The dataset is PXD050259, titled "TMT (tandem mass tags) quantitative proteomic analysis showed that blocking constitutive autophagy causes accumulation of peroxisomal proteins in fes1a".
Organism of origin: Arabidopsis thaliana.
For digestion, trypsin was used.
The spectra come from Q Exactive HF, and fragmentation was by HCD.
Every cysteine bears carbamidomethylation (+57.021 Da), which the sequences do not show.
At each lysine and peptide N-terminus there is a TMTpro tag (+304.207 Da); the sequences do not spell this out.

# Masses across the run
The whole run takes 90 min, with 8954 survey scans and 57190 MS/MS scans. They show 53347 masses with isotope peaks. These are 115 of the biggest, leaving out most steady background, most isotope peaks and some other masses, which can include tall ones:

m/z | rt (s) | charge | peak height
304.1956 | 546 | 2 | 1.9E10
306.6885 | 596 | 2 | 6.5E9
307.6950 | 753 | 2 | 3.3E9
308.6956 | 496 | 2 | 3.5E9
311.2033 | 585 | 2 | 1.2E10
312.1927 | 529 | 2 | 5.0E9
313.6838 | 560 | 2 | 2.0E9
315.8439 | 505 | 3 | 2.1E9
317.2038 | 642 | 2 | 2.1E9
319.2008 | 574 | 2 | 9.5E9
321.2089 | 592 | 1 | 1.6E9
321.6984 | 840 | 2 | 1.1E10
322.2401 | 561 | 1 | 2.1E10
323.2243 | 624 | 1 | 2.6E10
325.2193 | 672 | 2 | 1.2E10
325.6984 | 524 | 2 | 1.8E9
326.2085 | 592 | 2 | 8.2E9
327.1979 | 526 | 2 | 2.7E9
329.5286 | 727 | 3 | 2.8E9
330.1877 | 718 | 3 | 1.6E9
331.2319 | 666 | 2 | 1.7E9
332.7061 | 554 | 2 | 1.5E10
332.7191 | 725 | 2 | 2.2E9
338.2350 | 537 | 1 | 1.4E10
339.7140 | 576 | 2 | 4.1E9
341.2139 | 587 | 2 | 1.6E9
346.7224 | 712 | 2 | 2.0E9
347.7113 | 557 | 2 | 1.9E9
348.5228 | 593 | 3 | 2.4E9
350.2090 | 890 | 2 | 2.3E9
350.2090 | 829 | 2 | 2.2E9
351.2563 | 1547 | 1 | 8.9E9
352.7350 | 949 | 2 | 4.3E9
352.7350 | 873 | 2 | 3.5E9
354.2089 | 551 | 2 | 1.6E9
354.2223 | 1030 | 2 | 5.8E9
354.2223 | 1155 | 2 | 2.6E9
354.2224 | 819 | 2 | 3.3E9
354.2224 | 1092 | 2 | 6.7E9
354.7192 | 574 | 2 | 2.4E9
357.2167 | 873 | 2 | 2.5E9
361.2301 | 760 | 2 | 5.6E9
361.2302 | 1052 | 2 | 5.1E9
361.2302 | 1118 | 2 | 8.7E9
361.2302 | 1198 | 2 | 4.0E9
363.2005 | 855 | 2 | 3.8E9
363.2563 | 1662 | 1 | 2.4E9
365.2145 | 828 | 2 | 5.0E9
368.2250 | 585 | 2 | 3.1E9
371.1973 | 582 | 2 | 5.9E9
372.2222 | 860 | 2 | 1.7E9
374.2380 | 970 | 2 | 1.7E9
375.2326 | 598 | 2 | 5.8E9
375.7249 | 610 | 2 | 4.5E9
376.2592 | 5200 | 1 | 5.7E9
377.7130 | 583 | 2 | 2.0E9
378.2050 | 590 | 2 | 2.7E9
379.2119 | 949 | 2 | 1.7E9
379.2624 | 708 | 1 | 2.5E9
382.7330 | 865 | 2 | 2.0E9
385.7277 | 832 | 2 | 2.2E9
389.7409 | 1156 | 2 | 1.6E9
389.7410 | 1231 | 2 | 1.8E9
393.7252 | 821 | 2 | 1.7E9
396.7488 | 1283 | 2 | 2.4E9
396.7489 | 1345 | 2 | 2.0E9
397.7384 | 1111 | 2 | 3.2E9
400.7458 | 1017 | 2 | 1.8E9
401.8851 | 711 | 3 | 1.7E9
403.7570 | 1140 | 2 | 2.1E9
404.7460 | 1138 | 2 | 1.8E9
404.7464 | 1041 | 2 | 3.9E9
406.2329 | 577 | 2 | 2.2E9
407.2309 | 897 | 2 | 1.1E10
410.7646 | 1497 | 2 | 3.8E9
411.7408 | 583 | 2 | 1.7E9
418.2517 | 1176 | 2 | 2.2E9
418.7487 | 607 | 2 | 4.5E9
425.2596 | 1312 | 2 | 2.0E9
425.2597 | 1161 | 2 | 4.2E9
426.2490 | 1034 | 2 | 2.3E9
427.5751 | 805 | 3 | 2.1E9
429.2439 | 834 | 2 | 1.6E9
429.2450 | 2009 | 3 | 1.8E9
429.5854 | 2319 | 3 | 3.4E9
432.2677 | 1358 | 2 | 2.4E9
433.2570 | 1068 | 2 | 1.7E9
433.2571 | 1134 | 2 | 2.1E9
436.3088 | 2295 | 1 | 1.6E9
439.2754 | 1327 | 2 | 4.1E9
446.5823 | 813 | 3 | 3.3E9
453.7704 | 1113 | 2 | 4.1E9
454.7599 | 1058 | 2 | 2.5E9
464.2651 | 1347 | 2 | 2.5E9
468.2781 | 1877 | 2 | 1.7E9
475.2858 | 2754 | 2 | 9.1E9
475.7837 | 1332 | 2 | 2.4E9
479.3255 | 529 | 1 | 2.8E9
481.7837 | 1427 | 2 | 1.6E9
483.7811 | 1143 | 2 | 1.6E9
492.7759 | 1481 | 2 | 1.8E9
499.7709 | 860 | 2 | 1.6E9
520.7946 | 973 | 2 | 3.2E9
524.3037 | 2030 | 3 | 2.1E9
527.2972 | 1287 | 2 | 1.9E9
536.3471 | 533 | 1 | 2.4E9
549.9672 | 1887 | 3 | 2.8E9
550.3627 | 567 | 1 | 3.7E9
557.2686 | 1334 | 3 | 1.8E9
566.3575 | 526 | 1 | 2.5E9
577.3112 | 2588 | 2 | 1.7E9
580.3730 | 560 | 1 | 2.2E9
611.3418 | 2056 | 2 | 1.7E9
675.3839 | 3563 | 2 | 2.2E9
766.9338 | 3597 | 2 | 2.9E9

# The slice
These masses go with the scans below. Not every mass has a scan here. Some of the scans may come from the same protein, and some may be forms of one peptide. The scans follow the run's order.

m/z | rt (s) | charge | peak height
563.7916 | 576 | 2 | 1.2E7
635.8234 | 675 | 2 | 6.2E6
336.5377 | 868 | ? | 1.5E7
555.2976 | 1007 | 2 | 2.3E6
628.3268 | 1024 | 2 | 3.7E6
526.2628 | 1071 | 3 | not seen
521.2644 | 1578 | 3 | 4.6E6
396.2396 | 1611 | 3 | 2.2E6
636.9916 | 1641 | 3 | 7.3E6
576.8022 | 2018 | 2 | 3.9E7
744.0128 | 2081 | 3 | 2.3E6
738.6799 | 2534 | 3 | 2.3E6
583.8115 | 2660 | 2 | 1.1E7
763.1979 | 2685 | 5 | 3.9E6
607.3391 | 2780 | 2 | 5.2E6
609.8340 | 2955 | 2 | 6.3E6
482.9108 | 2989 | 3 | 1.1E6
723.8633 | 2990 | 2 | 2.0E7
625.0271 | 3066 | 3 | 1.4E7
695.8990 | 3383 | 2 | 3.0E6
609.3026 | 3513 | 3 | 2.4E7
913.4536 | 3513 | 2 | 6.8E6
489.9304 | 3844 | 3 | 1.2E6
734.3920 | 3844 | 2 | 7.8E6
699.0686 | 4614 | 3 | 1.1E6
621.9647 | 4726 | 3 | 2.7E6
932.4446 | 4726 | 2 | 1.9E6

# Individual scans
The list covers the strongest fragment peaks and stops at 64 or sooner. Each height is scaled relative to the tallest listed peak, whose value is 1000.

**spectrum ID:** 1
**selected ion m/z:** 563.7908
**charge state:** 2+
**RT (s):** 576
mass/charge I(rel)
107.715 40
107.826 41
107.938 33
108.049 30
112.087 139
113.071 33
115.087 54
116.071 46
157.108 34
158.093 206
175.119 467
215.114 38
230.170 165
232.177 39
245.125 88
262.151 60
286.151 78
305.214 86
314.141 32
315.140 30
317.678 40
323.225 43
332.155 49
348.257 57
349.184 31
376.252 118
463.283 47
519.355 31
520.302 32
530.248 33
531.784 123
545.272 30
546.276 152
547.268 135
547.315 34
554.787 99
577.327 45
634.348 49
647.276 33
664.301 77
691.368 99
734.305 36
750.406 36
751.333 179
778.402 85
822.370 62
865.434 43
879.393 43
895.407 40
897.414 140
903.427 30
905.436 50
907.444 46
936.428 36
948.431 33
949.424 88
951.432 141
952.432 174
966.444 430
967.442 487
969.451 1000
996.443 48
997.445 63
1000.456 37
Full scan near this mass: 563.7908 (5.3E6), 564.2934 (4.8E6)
What each peak is: y1+ at 175.119, y1-NH3+ at 158.093, y9+ at 751.333, imm(R-NH3) at 112.087, b1+ at 376.252, prec-H2O++ at 554.787, b6+ at 691.368, y2-NH3+ at 245.125, tag ion at 305.214, b7+ at 778.402, y8+ at 664.301, y2+ at 262.151, a1+ at 348.257, b5+ at 634.348, y3-NH3+ at 332.155, b2+ at 463.283, b4+ at 577.327, b8+ at 865.434, y9-NH3+ at 734.305, a7+ at 750.406, y1-H2O+ at 157.108, y8-NH3+ at 647.276, b3+ at 520.302, y3+ at 349.184
Best hit: ASGGGGSSSR
How sure: firm
Source protein: SNW/SKI-interacting protein (SKIP, O80653)

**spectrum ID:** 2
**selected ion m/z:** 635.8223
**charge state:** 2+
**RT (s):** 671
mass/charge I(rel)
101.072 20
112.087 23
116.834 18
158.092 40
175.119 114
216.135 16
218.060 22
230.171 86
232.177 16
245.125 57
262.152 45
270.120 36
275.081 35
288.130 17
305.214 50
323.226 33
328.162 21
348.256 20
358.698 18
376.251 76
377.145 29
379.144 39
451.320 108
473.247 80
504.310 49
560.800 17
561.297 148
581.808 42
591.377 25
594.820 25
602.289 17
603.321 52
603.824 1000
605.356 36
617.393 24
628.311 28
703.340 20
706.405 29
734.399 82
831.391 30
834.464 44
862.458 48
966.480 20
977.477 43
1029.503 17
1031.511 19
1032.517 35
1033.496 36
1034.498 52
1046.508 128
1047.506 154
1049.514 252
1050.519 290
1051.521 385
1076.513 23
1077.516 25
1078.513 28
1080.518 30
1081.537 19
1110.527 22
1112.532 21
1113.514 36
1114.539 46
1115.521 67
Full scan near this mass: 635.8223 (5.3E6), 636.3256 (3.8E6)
What each peak is: prec-CH4SO++ at 603.824, y1+ at 175.119, b4+ at 734.399, y4-CH4SO+ at 473.247, b1+ at 376.251, y2-NH3+ at 245.125, tag ion at 305.214, b2+ at 504.310, b5+ at 862.458, y2+ at 262.152, a5+ at 834.464, y1-NH3+ at 158.092, b3+ at 605.356, y7-CH4SO+ at 831.391, a4+ at 706.405, b7-H2O+ at 1078.513, imm(R-NH3) at 112.087, imm(Q) at 101.072, a1+ at 348.256, y6-CH4SO+ at 703.340, y5-CH4SO+ at 602.289
Best hit: AQTEQM(ox)SR
How sure: good
Source protein: Novel plant SNARE 11 (NPSN11, Q944A9)

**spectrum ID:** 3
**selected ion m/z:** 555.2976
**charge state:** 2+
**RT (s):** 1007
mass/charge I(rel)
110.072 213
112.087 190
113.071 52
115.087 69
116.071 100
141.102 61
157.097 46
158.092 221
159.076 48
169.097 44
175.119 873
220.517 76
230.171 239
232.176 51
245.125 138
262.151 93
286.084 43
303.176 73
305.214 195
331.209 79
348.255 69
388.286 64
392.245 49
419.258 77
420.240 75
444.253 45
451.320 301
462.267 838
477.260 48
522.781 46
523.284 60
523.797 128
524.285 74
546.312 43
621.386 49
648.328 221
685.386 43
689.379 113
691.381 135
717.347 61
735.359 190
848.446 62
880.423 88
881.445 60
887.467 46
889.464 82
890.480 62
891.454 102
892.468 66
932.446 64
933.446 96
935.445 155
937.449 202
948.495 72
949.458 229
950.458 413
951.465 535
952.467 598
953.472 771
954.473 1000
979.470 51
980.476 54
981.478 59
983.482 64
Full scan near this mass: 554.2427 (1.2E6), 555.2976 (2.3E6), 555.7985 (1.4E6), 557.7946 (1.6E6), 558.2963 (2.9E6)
What each peak is: y1+ at 175.119, y4+ at 462.267, b4+ at 648.328, y1-NH3+ at 158.092, tag ion at 305.214, imm(R-NH3) at 112.087, b5+ at 735.359, y2-NH3+ at 245.125, y2+ at 262.151, b1+ at 419.258, b6+ at 848.446, b5-H2O+ at 717.347, y4-H2O+ at 444.253
Best hit: NGGDSLSR
How sure: firm
Source protein: Putative transcription elongation factor SPT5 homolog 1 (At4g08350, Q9STN3)

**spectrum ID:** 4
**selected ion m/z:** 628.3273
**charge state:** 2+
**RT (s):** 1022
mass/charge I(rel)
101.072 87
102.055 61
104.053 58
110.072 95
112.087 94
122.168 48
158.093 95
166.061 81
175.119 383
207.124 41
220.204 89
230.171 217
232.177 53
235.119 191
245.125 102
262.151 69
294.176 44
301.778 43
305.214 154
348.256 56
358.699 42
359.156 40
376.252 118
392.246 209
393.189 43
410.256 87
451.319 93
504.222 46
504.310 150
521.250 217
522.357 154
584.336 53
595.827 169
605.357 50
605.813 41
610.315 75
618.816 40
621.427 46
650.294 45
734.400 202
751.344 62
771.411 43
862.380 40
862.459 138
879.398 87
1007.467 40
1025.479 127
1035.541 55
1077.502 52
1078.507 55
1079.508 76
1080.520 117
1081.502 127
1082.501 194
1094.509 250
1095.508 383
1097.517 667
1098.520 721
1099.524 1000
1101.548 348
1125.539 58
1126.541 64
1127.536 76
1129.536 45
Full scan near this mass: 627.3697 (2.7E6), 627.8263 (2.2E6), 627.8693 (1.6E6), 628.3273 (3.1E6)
What each peak is: y1+ at 175.119, y4+ at 521.250, b4+ at 734.400, tag ion at 305.214, b2+ at 504.310, b5+ at 862.459, b1+ at 376.252, b7+ at 1080.520, y2-NH3+ at 245.125, y1-NH3+ at 158.093, imm(R-NH3) at 112.087, y7+ at 879.398, imm(Q) at 101.072, y2+ at 262.151, y6+ at 751.344, imm(E) at 102.055, imm(M) at 104.053, a1+ at 348.256, b3+ at 605.357, y4-NH3+ at 504.222, y5+ at 650.294, y3+ at 393.189, prec-H2O++ at 618.816, QTE internal at 359.156, y7-NH3+ at 862.380
Best hit: AQTEQMSR with an M+1 precursor
How sure: firm
Source protein: Novel plant SNARE 11 (NPSN11, Q944A9)

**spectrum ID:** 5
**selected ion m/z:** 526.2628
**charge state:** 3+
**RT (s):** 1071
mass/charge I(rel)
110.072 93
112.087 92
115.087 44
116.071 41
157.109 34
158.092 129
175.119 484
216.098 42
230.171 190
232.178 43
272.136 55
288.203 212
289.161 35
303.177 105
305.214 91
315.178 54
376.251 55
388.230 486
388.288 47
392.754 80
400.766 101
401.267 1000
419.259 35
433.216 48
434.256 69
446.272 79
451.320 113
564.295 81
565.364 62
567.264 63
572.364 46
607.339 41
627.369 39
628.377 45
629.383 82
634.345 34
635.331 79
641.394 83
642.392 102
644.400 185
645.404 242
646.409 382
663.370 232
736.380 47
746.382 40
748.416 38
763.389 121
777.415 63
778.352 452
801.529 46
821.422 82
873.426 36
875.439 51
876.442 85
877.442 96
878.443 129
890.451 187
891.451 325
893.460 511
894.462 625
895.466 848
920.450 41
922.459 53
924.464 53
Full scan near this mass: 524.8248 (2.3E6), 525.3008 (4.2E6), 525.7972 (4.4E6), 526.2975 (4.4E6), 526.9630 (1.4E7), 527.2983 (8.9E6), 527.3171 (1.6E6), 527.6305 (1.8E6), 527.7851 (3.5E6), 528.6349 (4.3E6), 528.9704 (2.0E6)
What each peak is: y1+ at 175.119, y8-CH4SO+ at 878.443, y1-NH3+ at 158.092, imm(H) at 110.072, imm(R-NH3) at 112.087, tag ion at 305.214, b3+ at 564.295, b4+ at 635.331, y5-CH4SO+ at 567.264, y3-CH4SO+ at 315.178, b5+ at 736.380, a4+ at 607.339, y1-H2O+ at 157.109
Best hit: DSGATPIHDGM(ox)R
How sure: good
Source protein: Putative transcription elongation factor SPT5 homolog 1 (At4g08350, Q9STN3)

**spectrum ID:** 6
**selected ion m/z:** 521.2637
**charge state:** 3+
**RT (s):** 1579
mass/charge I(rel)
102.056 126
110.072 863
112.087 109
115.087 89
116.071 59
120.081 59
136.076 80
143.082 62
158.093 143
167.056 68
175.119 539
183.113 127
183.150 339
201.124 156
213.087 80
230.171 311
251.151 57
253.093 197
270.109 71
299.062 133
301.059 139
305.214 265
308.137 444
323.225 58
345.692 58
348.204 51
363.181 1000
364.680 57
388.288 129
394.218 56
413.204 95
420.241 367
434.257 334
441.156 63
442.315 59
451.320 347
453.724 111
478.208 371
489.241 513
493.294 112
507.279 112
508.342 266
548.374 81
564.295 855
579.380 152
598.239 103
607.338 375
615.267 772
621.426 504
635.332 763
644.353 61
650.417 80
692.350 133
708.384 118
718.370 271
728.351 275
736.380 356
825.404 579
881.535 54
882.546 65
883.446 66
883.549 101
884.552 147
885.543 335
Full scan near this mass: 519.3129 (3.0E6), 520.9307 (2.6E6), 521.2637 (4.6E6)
What each peak is: y3+ at 363.181, imm(H) at 110.072, b3+ at 564.295, y5+ at 615.267, b4+ at 635.332, y7+ at 825.404, y1+ at 175.119, y5++ at 308.137, a4+ at 607.338, y4+ at 478.208, b1+ at 420.241, b5+ at 736.380, y6+ at 728.351, b5-H2O+ at 718.370, tag ion at 305.214, HD internal at 253.093, y1-NH3+ at 158.093, a5+ at 708.384, b2+ at 507.279, imm(R-NH3) at 112.087, y5-NH3+ at 598.239, y7++ at 413.204, HDGM internal at 441.156, IH internal at 251.151, y6++ at 364.680, PIH internal at 348.204
Best hit: DSGATPIHDGMR with an M+1 precursor
How sure: firm
Source protein: Putative transcription elongation factor SPT5 homolog 1 (At4g08350, Q9STN3)

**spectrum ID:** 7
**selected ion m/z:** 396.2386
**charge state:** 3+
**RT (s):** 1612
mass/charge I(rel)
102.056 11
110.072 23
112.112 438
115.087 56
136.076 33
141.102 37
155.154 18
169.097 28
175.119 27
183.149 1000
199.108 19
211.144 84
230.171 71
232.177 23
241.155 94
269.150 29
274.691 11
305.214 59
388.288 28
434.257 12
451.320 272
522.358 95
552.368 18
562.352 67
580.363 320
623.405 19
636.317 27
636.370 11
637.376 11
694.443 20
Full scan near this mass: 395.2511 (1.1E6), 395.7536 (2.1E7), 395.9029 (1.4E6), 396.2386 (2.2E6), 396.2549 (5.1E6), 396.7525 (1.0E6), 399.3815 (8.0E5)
What each peak is: no ion series assigned
Best hit: unknown

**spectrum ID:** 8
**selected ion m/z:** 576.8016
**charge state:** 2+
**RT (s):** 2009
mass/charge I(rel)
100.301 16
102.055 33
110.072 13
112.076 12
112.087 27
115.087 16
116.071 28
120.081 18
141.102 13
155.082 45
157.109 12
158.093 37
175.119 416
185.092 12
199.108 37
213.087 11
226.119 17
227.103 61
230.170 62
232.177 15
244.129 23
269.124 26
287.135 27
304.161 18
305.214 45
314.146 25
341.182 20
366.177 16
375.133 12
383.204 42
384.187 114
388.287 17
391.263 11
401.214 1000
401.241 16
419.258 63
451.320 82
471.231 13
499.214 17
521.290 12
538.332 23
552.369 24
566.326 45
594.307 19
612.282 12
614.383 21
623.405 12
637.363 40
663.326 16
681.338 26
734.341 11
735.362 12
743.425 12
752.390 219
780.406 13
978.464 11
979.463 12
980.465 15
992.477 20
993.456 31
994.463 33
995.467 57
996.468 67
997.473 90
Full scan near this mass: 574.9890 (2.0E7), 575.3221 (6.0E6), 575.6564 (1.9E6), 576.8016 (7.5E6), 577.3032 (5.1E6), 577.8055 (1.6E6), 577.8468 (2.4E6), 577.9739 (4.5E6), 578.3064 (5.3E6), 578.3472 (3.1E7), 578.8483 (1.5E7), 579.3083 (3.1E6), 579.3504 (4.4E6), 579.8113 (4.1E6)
What each peak is: y3+ at 401.214, y1+ at 175.119, b4+ at 752.390, y3-NH3+ at 384.187, b1+ at 419.258, PE internal at 227.103, tag ion at 305.214, b2+ at 566.326, y3-H2O+ at 383.204, b3+ at 637.363, PE-CO internal at 199.108, y1-NH3+ at 158.093, imm(E) at 102.055, imm(R-NH3) at 112.087, y2-NH3+ at 287.135, a2+ at 538.332, imm(F) at 120.081, y2+ at 304.161, y4-NH3+ at 499.214, b4-NH3+ at 735.362, DP-CO internal at 185.092, y1-H2O+ at 157.109, DP internal at 213.087, a1+ at 391.263, y6+ at 734.341
Best hit: NFADPER
How sure: firm
Source protein: Heat shock protein 90-6, mitochondrial (HSP90-6, F4JFN3)

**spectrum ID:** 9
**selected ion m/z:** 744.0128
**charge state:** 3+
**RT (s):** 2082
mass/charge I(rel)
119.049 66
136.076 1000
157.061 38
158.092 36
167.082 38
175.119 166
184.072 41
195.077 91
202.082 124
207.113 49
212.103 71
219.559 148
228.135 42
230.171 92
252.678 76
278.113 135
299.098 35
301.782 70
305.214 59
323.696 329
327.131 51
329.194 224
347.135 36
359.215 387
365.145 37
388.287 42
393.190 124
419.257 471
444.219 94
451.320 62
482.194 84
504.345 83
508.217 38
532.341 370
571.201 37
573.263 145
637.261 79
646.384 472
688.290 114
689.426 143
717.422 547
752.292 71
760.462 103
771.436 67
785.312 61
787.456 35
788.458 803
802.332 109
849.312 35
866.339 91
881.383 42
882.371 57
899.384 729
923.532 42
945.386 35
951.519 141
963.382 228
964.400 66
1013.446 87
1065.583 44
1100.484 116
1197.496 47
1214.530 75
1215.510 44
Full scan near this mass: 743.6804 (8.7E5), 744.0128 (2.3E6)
What each peak is: imm(Y) at 136.076, b5+ at 788.458, y8-CH4SO+ at 899.384, b4+ at 717.422, b3+ at 646.384, b1+ at 419.257, b2+ at 532.341, y8+ at 963.382, y3-CH4SO+ at 329.194, y1+ at 175.119, y5-CH4SO+ at 573.263, a4+ at 689.426, b6+ at 951.519, YN internal at 278.113, y3+ at 393.190, NS internal at 202.082, y6-CH4SO+ at 688.290, y7-CH4SO+ at 802.332, a5+ at 760.462, y4-CH4SO+ at 444.219, y7+ at 866.339, y8++ at 482.194, a2+ at 504.345, y5+ at 637.261, NP internal at 212.103, y6+ at 752.292, b5-NH3+ at 771.436, tag ion at 305.214, PND internal at 327.131, IN internal at 228.135, a6+ at 923.532, NS-H2O internal at 184.072, y4+ at 508.217, PNDED internal at 571.201, YNS internal at 365.145, YNS-H2O internal at 347.135, y1-NH3+ at 158.092, y7-NH3+ at 849.312
Best hit: NINAAYNSNPNDEDAM(ox)R with an M+1 precursor
How sure: firm
Source protein: Heat shock protein 90-6, mitochondrial (HSP90-6, F4JFN3)

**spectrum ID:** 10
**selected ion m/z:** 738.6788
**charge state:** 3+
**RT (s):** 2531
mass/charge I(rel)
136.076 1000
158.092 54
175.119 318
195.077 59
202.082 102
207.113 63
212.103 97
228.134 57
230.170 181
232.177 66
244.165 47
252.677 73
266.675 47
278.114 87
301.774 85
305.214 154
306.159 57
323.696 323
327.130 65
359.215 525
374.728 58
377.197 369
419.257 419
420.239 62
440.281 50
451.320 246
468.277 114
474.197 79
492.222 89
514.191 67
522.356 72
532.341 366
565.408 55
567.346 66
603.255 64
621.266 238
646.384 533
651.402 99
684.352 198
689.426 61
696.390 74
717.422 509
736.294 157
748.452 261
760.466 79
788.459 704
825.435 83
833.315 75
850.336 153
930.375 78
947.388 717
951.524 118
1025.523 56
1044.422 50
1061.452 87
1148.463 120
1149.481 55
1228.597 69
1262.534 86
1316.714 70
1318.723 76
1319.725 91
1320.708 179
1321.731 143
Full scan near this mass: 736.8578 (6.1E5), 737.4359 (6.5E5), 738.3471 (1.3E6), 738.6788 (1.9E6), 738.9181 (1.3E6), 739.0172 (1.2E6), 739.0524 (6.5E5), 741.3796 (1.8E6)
What each peak is: imm(Y) at 136.076, y8+ at 947.388, b5+ at 788.459, b3+ at 646.384, b4+ at 717.422, b1+ at 419.257, y3+ at 377.197, b2+ at 532.341, y1+ at 175.119, y5+ at 621.266, y6+ at 736.294, tag ion at 305.214, y7+ at 850.336, y10+ at 1148.463, b6+ at 951.524, NS internal at 202.082, NP internal at 212.103, y4+ at 492.222, YN internal at 278.114, y8++ at 474.197, a5+ at 760.466, y7-NH3+ at 833.315, PND internal at 327.130, y5-H2O+ at 603.255, a4+ at 689.426, IN internal at 228.134, y2+ at 306.159, y1-NH3+ at 158.092
Best hit: NINAAYNSNPNDEDAMR with an M+1 precursor
How sure: good
Source protein: Heat shock protein 90-6, mitochondrial (HSP90-6, F4JFN3)

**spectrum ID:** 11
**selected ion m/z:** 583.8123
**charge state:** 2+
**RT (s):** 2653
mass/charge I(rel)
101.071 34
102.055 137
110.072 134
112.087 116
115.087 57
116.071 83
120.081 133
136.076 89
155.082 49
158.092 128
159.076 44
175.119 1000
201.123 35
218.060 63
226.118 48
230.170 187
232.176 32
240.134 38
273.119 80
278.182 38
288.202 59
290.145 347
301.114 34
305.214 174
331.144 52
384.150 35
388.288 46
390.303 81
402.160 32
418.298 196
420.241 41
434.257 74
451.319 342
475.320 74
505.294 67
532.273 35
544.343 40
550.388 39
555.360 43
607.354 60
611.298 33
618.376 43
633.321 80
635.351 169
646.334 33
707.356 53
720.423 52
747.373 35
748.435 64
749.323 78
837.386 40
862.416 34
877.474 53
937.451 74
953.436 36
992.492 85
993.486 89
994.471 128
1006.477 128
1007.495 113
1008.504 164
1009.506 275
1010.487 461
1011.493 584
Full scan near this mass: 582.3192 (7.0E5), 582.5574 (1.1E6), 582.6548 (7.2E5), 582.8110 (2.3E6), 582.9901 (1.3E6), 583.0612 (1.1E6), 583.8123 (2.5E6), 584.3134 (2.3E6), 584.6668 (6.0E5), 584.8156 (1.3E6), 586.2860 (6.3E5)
What each peak is: y1+ at 175.119, y2+ at 290.145, b1+ at 418.298, tag ion at 305.214, b3+ at 635.351, imm(E) at 102.055, y1-NH3+ at 158.092, imm(R-NH3) at 112.087, a1+ at 390.303, y2-NH3+ at 273.119, y6+ at 749.323, b2+ at 475.320, b4+ at 748.435, a3+ at 607.354, b5+ at 877.474, GCI internal at 331.144, y4+ at 532.273, y3-NH3+ at 402.160
Best hit: LGCIEDR
How sure: firm
Source protein: Heat shock protein 90-6, mitochondrial (HSP90-6, F4JFN3)

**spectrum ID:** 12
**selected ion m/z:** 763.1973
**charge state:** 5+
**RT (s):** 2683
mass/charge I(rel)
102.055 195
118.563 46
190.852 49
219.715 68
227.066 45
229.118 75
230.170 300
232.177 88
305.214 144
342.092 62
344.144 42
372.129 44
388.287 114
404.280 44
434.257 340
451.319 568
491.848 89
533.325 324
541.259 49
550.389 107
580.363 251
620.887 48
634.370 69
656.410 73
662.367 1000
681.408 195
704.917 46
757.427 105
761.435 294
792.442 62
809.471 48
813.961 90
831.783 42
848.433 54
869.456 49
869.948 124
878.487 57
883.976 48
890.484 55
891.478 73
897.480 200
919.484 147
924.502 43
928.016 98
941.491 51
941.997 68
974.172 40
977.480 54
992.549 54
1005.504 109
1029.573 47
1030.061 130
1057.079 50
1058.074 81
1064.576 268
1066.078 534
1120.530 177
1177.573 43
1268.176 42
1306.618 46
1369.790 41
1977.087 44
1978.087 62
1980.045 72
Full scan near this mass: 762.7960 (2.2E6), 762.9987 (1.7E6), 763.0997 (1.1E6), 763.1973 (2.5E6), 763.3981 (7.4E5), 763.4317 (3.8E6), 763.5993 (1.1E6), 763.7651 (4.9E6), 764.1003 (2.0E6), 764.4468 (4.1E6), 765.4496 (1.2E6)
What each peak is: b3+ at 662.367, y1+ at 451.319, b1+ at 434.257, b2+ at 533.325, b4+ at 761.435, y2+ at 580.363, y15+++ at 897.480, y3+ at 681.408, imm(E) at 102.055, b7+ at 1120.530, tag ion at 305.214, b6+ at 1005.504, VE internal at 229.118, a3+ at 634.370, y4-NH3+ at 792.442, b5+ at 890.484, y4+ at 809.471, y5+ at 924.502, VED internal at 344.144, y17+++ at 974.172
Best hit: EVEVEDDPTETKKDDQDDQTEK with an M+2 precursor
How sure: good
Source protein: Heat shock protein 90-6, mitochondrial (HSP90-6, F4JFN3)

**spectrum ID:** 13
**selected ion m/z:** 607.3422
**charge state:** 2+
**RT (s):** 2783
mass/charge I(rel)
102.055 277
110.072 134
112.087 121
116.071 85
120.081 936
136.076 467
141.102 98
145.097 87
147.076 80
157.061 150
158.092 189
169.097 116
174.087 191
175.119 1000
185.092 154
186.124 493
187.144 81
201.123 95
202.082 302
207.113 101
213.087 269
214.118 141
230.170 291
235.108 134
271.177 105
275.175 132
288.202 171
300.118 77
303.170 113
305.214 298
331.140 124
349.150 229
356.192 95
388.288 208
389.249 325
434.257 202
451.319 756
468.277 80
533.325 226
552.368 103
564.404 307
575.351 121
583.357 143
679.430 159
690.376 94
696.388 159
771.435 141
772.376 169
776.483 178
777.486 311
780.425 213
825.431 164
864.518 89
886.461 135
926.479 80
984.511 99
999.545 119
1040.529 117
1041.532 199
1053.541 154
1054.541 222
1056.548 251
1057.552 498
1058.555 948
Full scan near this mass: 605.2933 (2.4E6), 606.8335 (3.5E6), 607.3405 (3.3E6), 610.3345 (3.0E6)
What each peak is: y1+ at 175.119, imm(Y) at 136.076, y3+ at 389.249, tag ion at 305.214, imm(E) at 102.055, b2+ at 533.325, y6+ at 780.425, b1+ at 434.257, y1-NH3+ at 158.092, y2+ at 288.202, b4+ at 825.431, b3+ at 696.388, imm(R-NH3) at 112.087, y2-NH3+ at 271.177, b5+ at 926.479
Best hit: EVYETLR
How sure: firm
Source protein: Non-specific phospholipase C1 (NPC1, Q8L7Y9) (or a close relative)

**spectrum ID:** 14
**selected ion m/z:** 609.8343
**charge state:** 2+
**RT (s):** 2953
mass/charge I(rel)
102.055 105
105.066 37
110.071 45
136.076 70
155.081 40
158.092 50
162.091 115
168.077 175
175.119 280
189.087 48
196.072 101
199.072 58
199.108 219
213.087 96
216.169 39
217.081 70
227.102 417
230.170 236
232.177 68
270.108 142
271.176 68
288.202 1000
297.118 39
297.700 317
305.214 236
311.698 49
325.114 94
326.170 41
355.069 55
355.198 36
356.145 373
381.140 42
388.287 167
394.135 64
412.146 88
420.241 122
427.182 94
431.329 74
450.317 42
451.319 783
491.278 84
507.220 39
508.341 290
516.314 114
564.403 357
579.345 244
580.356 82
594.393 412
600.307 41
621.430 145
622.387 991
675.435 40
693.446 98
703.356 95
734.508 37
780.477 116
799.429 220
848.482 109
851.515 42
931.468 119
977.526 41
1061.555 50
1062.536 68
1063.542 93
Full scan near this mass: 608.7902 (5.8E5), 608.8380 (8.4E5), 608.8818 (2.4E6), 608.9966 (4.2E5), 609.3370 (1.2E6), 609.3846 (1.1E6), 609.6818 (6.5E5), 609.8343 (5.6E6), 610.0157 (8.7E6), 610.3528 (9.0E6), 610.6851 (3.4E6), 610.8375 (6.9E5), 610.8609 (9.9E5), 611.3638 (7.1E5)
What each peak is: y2+ at 288.202, y1+ at 175.119, tag ion at 305.214, y7+ at 799.429, b1+ at 420.241, b6+ at 931.468, y4+ at 516.314, b4+ at 703.356, b2+ at 491.278, y2-NH3+ at 271.176, y1-NH3+ at 158.092, PDL internal at 326.170
Best hit: DAPDLDIR
How sure: firm
Source protein: Heat shock protein 90-6, mitochondrial (HSP90-6, F4JFN3)

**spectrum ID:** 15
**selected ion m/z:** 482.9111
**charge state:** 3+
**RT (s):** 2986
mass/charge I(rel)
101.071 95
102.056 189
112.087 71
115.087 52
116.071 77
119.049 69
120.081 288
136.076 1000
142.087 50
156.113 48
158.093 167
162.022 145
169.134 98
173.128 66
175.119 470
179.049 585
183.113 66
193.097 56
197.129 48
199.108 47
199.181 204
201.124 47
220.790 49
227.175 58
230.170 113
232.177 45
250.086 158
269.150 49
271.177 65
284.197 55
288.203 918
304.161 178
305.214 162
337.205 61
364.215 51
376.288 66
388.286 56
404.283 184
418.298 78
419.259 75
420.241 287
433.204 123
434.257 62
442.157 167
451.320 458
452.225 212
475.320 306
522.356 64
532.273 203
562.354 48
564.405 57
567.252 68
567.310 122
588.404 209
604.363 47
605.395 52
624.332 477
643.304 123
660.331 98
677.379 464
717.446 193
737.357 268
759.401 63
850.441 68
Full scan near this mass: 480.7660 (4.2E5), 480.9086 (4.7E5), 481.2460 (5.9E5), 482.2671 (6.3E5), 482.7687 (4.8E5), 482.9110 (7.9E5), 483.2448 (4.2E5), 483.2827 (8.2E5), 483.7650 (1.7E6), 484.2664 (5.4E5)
What each peak is: imm(Y) at 136.076, b3+ at 624.332, y1+ at 175.119, imm(F) at 120.081, b1+ at 420.241, y4+ at 532.273, imm(E) at 102.056, y2+ at 304.161, y1-NH3+ at 158.093, tag ion at 305.214, y5-NH3+ at 643.304, y3+ at 433.204, b2+ at 567.310, y5+ at 660.331, imm(Q) at 101.071, imm(R-NH3) at 112.087
Best hit: DFGYQVEER
How sure: firm
Source protein: Methionine aminotransferase BCAT4 (BCAT4, Q9LE06)

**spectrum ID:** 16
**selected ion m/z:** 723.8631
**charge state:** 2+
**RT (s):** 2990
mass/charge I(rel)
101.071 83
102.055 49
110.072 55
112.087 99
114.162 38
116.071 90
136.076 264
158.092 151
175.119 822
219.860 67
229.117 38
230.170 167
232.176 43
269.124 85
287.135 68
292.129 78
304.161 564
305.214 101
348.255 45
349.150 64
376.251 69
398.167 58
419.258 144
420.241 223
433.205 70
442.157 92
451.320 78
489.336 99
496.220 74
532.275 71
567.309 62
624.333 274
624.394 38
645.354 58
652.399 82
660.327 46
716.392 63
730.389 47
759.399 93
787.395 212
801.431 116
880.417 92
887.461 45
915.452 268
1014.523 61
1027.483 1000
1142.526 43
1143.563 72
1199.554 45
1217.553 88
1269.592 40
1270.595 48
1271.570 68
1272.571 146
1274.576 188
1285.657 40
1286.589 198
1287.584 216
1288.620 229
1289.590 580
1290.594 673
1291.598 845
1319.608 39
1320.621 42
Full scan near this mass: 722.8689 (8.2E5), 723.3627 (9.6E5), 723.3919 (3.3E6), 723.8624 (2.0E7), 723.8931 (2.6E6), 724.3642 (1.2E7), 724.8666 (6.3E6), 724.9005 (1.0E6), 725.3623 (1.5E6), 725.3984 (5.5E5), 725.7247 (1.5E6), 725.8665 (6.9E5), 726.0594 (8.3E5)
Same neutral mass as scan 15, in a different charge state and at about the same time. Shared peaks include scan 15's b1+, b2+, b3+, y1+, y2+, y3+, y4+ and y5+.
What each peak is: y8+ at 1027.483, y1+ at 175.119, y2+ at 304.161, b3+ at 624.333, b5+ at 915.452, imm(Y) at 136.076, b1+ at 420.241, b4+ at 787.395, y1-NH3+ at 158.092, tag ion at 305.214, imm(R-NH3) at 112.087, a4+ at 759.399, y7+ at 880.417, imm(Q) at 101.071, YQ internal at 292.129, FGYQ internal at 496.220, b7+ at 1143.563, y4+ at 532.275, y3+ at 433.205, y2-NH3+ at 287.135, GYQ internal at 349.150, b2+ at 567.309, b6+ at 1014.523, imm(E) at 102.055, y5+ at 660.327, a5+ at 887.461, VE internal at 229.117
Best hit: DFGYQVEER
How sure: firm
Source protein: Methionine aminotransferase BCAT4 (BCAT4, Q9LE06)
Probably mixed in: NPEAPVMLDR/2 at m/z 723.39, with b3+ at 645.354, b4+ at 716.392, y6+ at 730.389, y7+ at 801.431

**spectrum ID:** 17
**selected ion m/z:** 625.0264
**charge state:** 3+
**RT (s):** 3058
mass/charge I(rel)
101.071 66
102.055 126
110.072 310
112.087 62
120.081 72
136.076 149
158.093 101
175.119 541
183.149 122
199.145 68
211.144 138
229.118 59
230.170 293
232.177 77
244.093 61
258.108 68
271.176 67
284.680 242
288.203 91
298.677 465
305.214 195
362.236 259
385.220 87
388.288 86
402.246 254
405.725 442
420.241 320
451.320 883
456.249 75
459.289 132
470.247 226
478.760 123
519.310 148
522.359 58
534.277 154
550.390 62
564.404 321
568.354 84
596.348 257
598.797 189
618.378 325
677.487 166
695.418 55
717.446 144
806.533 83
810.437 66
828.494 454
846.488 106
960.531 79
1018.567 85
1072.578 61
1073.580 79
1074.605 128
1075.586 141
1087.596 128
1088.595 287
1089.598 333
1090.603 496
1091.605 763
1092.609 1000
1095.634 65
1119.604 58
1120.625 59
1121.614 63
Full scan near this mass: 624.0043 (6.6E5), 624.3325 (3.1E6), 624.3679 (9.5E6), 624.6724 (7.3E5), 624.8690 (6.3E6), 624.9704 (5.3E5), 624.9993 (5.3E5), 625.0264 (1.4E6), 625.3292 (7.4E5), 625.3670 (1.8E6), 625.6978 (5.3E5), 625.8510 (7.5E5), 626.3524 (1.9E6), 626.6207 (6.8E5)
What each peak is: y1+ at 451.320, b3++ at 298.677, b5++ at 405.725, y2+ at 564.404, imm(H) at 110.072, b1+ at 362.236, b3+ at 596.348, b6++ at 470.247, tag ion at 305.214, b8++ at 598.797, y3+ at 677.487, b7++ at 534.277, b2+ at 459.289, imm(E) at 102.055, a3+ at 568.354, y4+ at 806.533, b5+ at 810.437, imm(Q) at 101.071, b4+ at 695.418
Best hit: GPHVDEQELIK
How sure: firm
Source protein: Glyoxylate/hydroxypyruvate reductase A HPR2 (HPR2, Q9CA90)
Probably mixed in: DVVVENLR/2 at m/z 624.37, with y1+ at 175.119, y2+ at 288.203, y3+ at 402.246, b2+ at 519.310, b3+ at 618.378, b4+ at 717.446, y7+ at 828.494, b5+ at 846.488, b6+ at 960.531

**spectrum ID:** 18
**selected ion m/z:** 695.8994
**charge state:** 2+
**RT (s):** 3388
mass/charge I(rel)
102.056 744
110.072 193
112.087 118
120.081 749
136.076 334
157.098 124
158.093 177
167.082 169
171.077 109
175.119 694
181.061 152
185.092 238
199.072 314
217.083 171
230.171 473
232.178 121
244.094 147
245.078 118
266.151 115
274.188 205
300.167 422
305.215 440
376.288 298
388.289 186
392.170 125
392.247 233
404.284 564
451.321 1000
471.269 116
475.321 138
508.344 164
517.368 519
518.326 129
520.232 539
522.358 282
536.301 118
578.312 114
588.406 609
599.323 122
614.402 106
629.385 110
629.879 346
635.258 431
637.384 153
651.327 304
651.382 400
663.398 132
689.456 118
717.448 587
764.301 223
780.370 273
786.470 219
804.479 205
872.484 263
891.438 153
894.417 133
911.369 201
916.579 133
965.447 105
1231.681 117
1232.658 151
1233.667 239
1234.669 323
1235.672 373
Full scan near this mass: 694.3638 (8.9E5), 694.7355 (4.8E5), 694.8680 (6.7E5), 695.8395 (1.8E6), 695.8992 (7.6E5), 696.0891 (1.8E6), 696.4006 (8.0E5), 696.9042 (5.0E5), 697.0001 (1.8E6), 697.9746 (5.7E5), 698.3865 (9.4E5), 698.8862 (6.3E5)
What each peak is: imm(E) at 102.056, y1+ at 175.119, b1+ at 404.284, tag ion at 305.215, a1+ at 376.288, y7+ at 872.484, y1-NH3+ at 158.093, b5+ at 891.438, imm(R-NH3) at 112.087, y5+ at 614.402
Best hit: VDEENVLIR
How sure: good
Source protein: Putative transcription elongation factor SPT5 homolog 1 (At4g08350, Q9STN3) (or a close relative)

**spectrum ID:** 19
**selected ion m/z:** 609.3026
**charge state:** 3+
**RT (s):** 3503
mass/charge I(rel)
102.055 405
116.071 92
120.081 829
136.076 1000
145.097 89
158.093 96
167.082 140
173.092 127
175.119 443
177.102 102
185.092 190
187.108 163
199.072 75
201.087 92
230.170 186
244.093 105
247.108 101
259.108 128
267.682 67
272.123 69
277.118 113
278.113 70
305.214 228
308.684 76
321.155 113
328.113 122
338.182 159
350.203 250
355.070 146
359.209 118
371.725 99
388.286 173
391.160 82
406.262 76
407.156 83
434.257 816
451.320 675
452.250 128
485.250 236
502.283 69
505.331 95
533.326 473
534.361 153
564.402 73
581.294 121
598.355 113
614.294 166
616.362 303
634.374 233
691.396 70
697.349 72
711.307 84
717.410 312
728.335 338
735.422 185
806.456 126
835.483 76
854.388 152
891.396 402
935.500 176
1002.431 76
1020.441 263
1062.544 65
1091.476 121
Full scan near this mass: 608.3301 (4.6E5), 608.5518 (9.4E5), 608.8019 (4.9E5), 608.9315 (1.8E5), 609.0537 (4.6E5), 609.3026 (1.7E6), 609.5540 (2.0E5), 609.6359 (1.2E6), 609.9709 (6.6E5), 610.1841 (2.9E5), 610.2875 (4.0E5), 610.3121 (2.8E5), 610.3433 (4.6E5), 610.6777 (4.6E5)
What each peak is: imm(Y) at 136.076, imm(F) at 120.081, b1+ at 434.257, b2+ at 533.326, y1+ at 175.119, imm(E) at 102.055, y6+ at 891.396, y5+ at 728.335, b4-H2O+ at 717.410, b3-H2O+ at 616.362, y7+ at 1020.441, y3+ at 485.250, b3+ at 634.374, tag ion at 305.214, b4+ at 735.422, b6+ at 935.500, y4+ at 614.294, y2+ at 338.182, EF-H2O internal at 259.108, TA internal at 173.092, b5+ at 806.456, y8+ at 1091.476, y2-NH3+ at 321.155, EF internal at 277.118, NE internal at 244.093, y1-NH3+ at 158.093, a2+ at 505.331, AE internal at 201.087, TA-CO internal at 145.097, y5-NH3+ at 711.307, EYN internal at 407.156, NEF internal at 391.160, y7-H2O+ at 1002.431, a1+ at 406.262, YN internal at 278.113
Best hit: EVTTAEYNEFYR
How sure: firm
Source protein: Heat shock protein 90-6, mitochondrial (HSP90-6, F4JFN3)

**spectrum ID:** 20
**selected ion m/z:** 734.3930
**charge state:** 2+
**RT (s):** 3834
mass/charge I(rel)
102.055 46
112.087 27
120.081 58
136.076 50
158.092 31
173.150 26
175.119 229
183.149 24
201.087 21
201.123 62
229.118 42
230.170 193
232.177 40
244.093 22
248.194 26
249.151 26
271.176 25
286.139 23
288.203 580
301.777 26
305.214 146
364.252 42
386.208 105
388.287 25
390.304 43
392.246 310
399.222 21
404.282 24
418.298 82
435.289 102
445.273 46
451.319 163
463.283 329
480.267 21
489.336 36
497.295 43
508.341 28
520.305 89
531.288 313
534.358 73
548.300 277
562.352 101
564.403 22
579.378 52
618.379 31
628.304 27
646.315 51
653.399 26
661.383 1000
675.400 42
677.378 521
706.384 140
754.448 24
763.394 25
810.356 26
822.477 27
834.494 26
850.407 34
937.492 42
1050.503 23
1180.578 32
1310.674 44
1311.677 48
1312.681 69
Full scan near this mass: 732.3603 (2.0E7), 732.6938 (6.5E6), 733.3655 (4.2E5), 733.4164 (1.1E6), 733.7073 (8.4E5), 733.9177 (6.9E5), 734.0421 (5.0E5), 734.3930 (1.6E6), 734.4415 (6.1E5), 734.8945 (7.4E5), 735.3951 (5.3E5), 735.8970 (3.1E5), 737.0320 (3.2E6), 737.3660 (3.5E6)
What each peak is: y2+ at 288.203, y5+ at 531.288, y1+ at 175.119, tag ion at 305.214, y3-NH3+ at 386.208, b1+ at 418.298, imm(F) at 120.081, y6+ at 646.315, imm(E) at 102.055, a1+ at 390.304, b4+ at 675.400, b6+ at 937.492, b2+ at 489.336, y8+ at 850.407, b9+ at 1180.578, y1-NH3+ at 158.092, b3+ at 618.379, y6-H2O+ at 628.304, b5+ at 822.477, imm(R-NH3) at 112.087, y2-NH3+ at 271.176, N(deam)GA internal at 244.093
Best hit: LAEGFN(deam)GADLR
How sure: firm
Source protein: 26S proteasome regulatory subunit 10B homolog A (RPT4A, Q9SEI3)

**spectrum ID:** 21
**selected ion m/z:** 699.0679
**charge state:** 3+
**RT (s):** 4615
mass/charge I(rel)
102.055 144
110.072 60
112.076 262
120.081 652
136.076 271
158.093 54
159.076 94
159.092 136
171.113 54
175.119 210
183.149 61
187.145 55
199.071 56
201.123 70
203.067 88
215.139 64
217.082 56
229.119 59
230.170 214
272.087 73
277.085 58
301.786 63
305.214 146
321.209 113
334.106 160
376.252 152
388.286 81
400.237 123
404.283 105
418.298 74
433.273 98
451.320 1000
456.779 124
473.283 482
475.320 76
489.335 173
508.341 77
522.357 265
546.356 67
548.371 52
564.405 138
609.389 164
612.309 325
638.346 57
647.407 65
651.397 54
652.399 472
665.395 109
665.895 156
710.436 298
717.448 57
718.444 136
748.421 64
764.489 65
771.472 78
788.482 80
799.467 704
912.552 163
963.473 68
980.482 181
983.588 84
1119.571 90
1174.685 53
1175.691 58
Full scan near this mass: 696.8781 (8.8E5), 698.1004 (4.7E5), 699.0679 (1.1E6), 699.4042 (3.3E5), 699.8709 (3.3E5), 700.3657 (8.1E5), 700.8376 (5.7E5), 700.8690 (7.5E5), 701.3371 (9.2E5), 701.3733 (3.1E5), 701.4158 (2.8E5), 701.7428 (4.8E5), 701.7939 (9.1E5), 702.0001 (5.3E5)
What each peak is: y1+ at 451.320, b4+ at 799.467, imm(F) at 120.081, b3+ at 652.399, y4+ at 710.436, imm(Y) at 136.076, y2+ at 522.357, b2+ at 489.335, y3+ at 609.389, b5+ at 912.552, b1+ at 376.252, tag ion at 305.214, AS internal at 159.076, SD internal at 203.067, b6+ at 983.588, a4+ at 771.472, SI internal at 201.123, IT internal at 215.139, IT-CO internal at 187.145
Best hit: AIYFIASDSITSAK
How sure: firm
Source protein: Heat shock protein 90-6, mitochondrial (HSP90-6, F4JFN3)

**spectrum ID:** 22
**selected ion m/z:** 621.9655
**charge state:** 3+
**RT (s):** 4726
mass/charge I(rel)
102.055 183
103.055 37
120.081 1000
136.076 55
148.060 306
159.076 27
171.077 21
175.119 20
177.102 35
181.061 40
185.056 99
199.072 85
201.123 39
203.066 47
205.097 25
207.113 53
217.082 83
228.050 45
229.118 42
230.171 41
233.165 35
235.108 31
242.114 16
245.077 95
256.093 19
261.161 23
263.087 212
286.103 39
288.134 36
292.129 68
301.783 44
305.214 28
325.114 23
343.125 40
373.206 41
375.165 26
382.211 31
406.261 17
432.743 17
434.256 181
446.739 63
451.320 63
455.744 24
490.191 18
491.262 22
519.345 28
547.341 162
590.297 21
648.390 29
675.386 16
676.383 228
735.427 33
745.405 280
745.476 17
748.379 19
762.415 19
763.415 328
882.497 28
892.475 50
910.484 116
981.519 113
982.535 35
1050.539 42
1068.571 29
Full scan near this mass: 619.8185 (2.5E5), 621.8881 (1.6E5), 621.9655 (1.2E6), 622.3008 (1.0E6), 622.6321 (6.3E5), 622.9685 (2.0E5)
What each peak is: imm(F) at 120.081, b4+ at 763.415, y1+ at 148.060, b4-H2O+ at 745.405, b3+ at 676.383, y2+ at 263.087, imm(E) at 102.055, b1+ at 434.256, b2+ at 547.341, b5+ at 910.484, b6+ at 981.519, y2-H2O+ at 245.077, ES-H2O internal at 199.072, ES internal at 217.082, SGF internal at 292.129, SF-CO internal at 207.113, b5-H2O+ at 892.475, LD internal at 229.118, b7-H2O+ at 1050.539, LD-CO internal at 201.123, FL-CO internal at 233.165, GF-CO internal at 177.102, SF internal at 235.108, a3+ at 648.390, a2+ at 519.345, tag ion at 305.214, AS internal at 159.076, GF internal at 205.097, FL internal at 261.161, a1+ at 406.261
Best hit: ELESFASESGFLDE
How sure: firm
Source protein: ATP-dependent Clp protease ATP-binding subunit CLPT2, chloroplastic (CLPT2, Q8GW78)

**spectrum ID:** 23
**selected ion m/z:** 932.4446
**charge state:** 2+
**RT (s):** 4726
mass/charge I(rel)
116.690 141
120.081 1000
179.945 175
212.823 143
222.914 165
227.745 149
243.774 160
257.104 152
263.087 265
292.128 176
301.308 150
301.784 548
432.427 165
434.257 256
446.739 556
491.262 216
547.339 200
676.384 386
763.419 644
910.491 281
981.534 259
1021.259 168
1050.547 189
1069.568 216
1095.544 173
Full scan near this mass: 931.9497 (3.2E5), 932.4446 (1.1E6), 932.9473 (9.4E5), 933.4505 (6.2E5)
Same neutral mass as scan 22, in a different charge state and at about the same time. The peaks in common include scan 22's b1+, b2+, b3+, b4+, b5+, b6+ and y2+.
What each peak is: imm(F) at 120.081, b4+ at 763.419, b3+ at 676.384, b5+ at 910.491, y2+ at 263.087, b6+ at 981.534, b1+ at 434.257, b2+ at 547.339, b7-H2O+ at 1050.547, SGF internal at 292.128
Best hit: ELESFASESGFLDE
How sure: firm
Source protein: ATP-dependent Clp protease ATP-binding subunit CLPT2, chloroplastic (CLPT2, Q8GW78)

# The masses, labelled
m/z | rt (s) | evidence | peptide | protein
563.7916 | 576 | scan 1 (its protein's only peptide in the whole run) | ASGGGGSSSR | SKIP (rests on one peptide)
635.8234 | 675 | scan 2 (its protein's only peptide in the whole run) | AQTEQM(ox)SR | NPSN11 (rests on one peptide)
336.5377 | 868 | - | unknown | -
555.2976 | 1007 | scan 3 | NGGDSLSR | At4g08350
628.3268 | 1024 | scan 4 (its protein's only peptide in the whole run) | AQTEQMSR with an M+1 precursor | NPSN11 (rests on one peptide)
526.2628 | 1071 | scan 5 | DSGATPIHDGM(ox)R | At4g08350
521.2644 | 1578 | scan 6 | DSGATPIHDGMR with an M+1 precursor | At4g08350
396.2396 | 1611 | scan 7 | unknown | -
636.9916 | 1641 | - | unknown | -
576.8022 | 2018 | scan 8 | NFADPER | HSP90-6
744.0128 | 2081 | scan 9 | NINAAYNSNPNDEDAM(ox)R with an M+1 precursor | HSP90-6
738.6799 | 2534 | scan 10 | NINAAYNSNPNDEDAMR with an M+1 precursor | HSP90-6
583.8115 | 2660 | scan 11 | LGCIEDR | HSP90-6
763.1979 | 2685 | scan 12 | EVEVEDDPTETKKDDQDDQTEK with an M+2 precursor | HSP90-6
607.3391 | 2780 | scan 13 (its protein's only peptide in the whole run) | EVYETLR | NPC1 (or a close relative) (rests on one peptide)
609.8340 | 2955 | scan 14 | DAPDLDIR | HSP90-6
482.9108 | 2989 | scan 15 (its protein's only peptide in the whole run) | DFGYQVEER | BCAT4 (rests on one peptide)
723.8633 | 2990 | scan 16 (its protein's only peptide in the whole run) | DFGYQVEER | BCAT4 (rests on one peptide)
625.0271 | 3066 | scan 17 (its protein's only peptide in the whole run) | GPHVDEQELIK | HPR2 (rests on one peptide)
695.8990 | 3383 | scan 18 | VDEENVLIR | At4g08350 (or a close relative)
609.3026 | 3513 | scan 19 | EVTTAEYNEFYR | HSP90-6
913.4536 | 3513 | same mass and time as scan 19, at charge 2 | EVTTAEYNEFYR | HSP90-6
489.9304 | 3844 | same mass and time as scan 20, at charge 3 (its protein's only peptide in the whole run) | LAEGFN(deam)GADLR | RPT4A (rests on one peptide)
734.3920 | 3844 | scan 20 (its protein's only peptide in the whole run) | LAEGFN(deam)GADLR | RPT4A (rests on one peptide)
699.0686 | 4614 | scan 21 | AIYFIASDSITSAK | HSP90-6
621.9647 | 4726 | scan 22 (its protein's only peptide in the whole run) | ELESFASESGFLDE | CLPT2 (rests on one peptide)
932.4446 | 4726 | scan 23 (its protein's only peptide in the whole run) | ELESFASESGFLDE | CLPT2 (rests on one peptide)

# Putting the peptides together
- Scans 3, 5, 6 and 18: 3 peptides of Putative transcription elongation factor SPT5 homolog 1 (At4g08350, Q9STN3). These scans cover residues 449-457, 664-671 and 796-807 of its 1041 residues. 1 of the peptides could also come from a close relative.
- Scans 8, 9, 10, 11, 12, 14, 19 and 21: 7 peptides of Heat shock protein 90-6, mitochondrial (HSP90-6, F4JFN3). These scans cover residues 149-156, 281-287, 314-335, 365-376, 513-519, 556-569 and 709-725 of its 799 residues.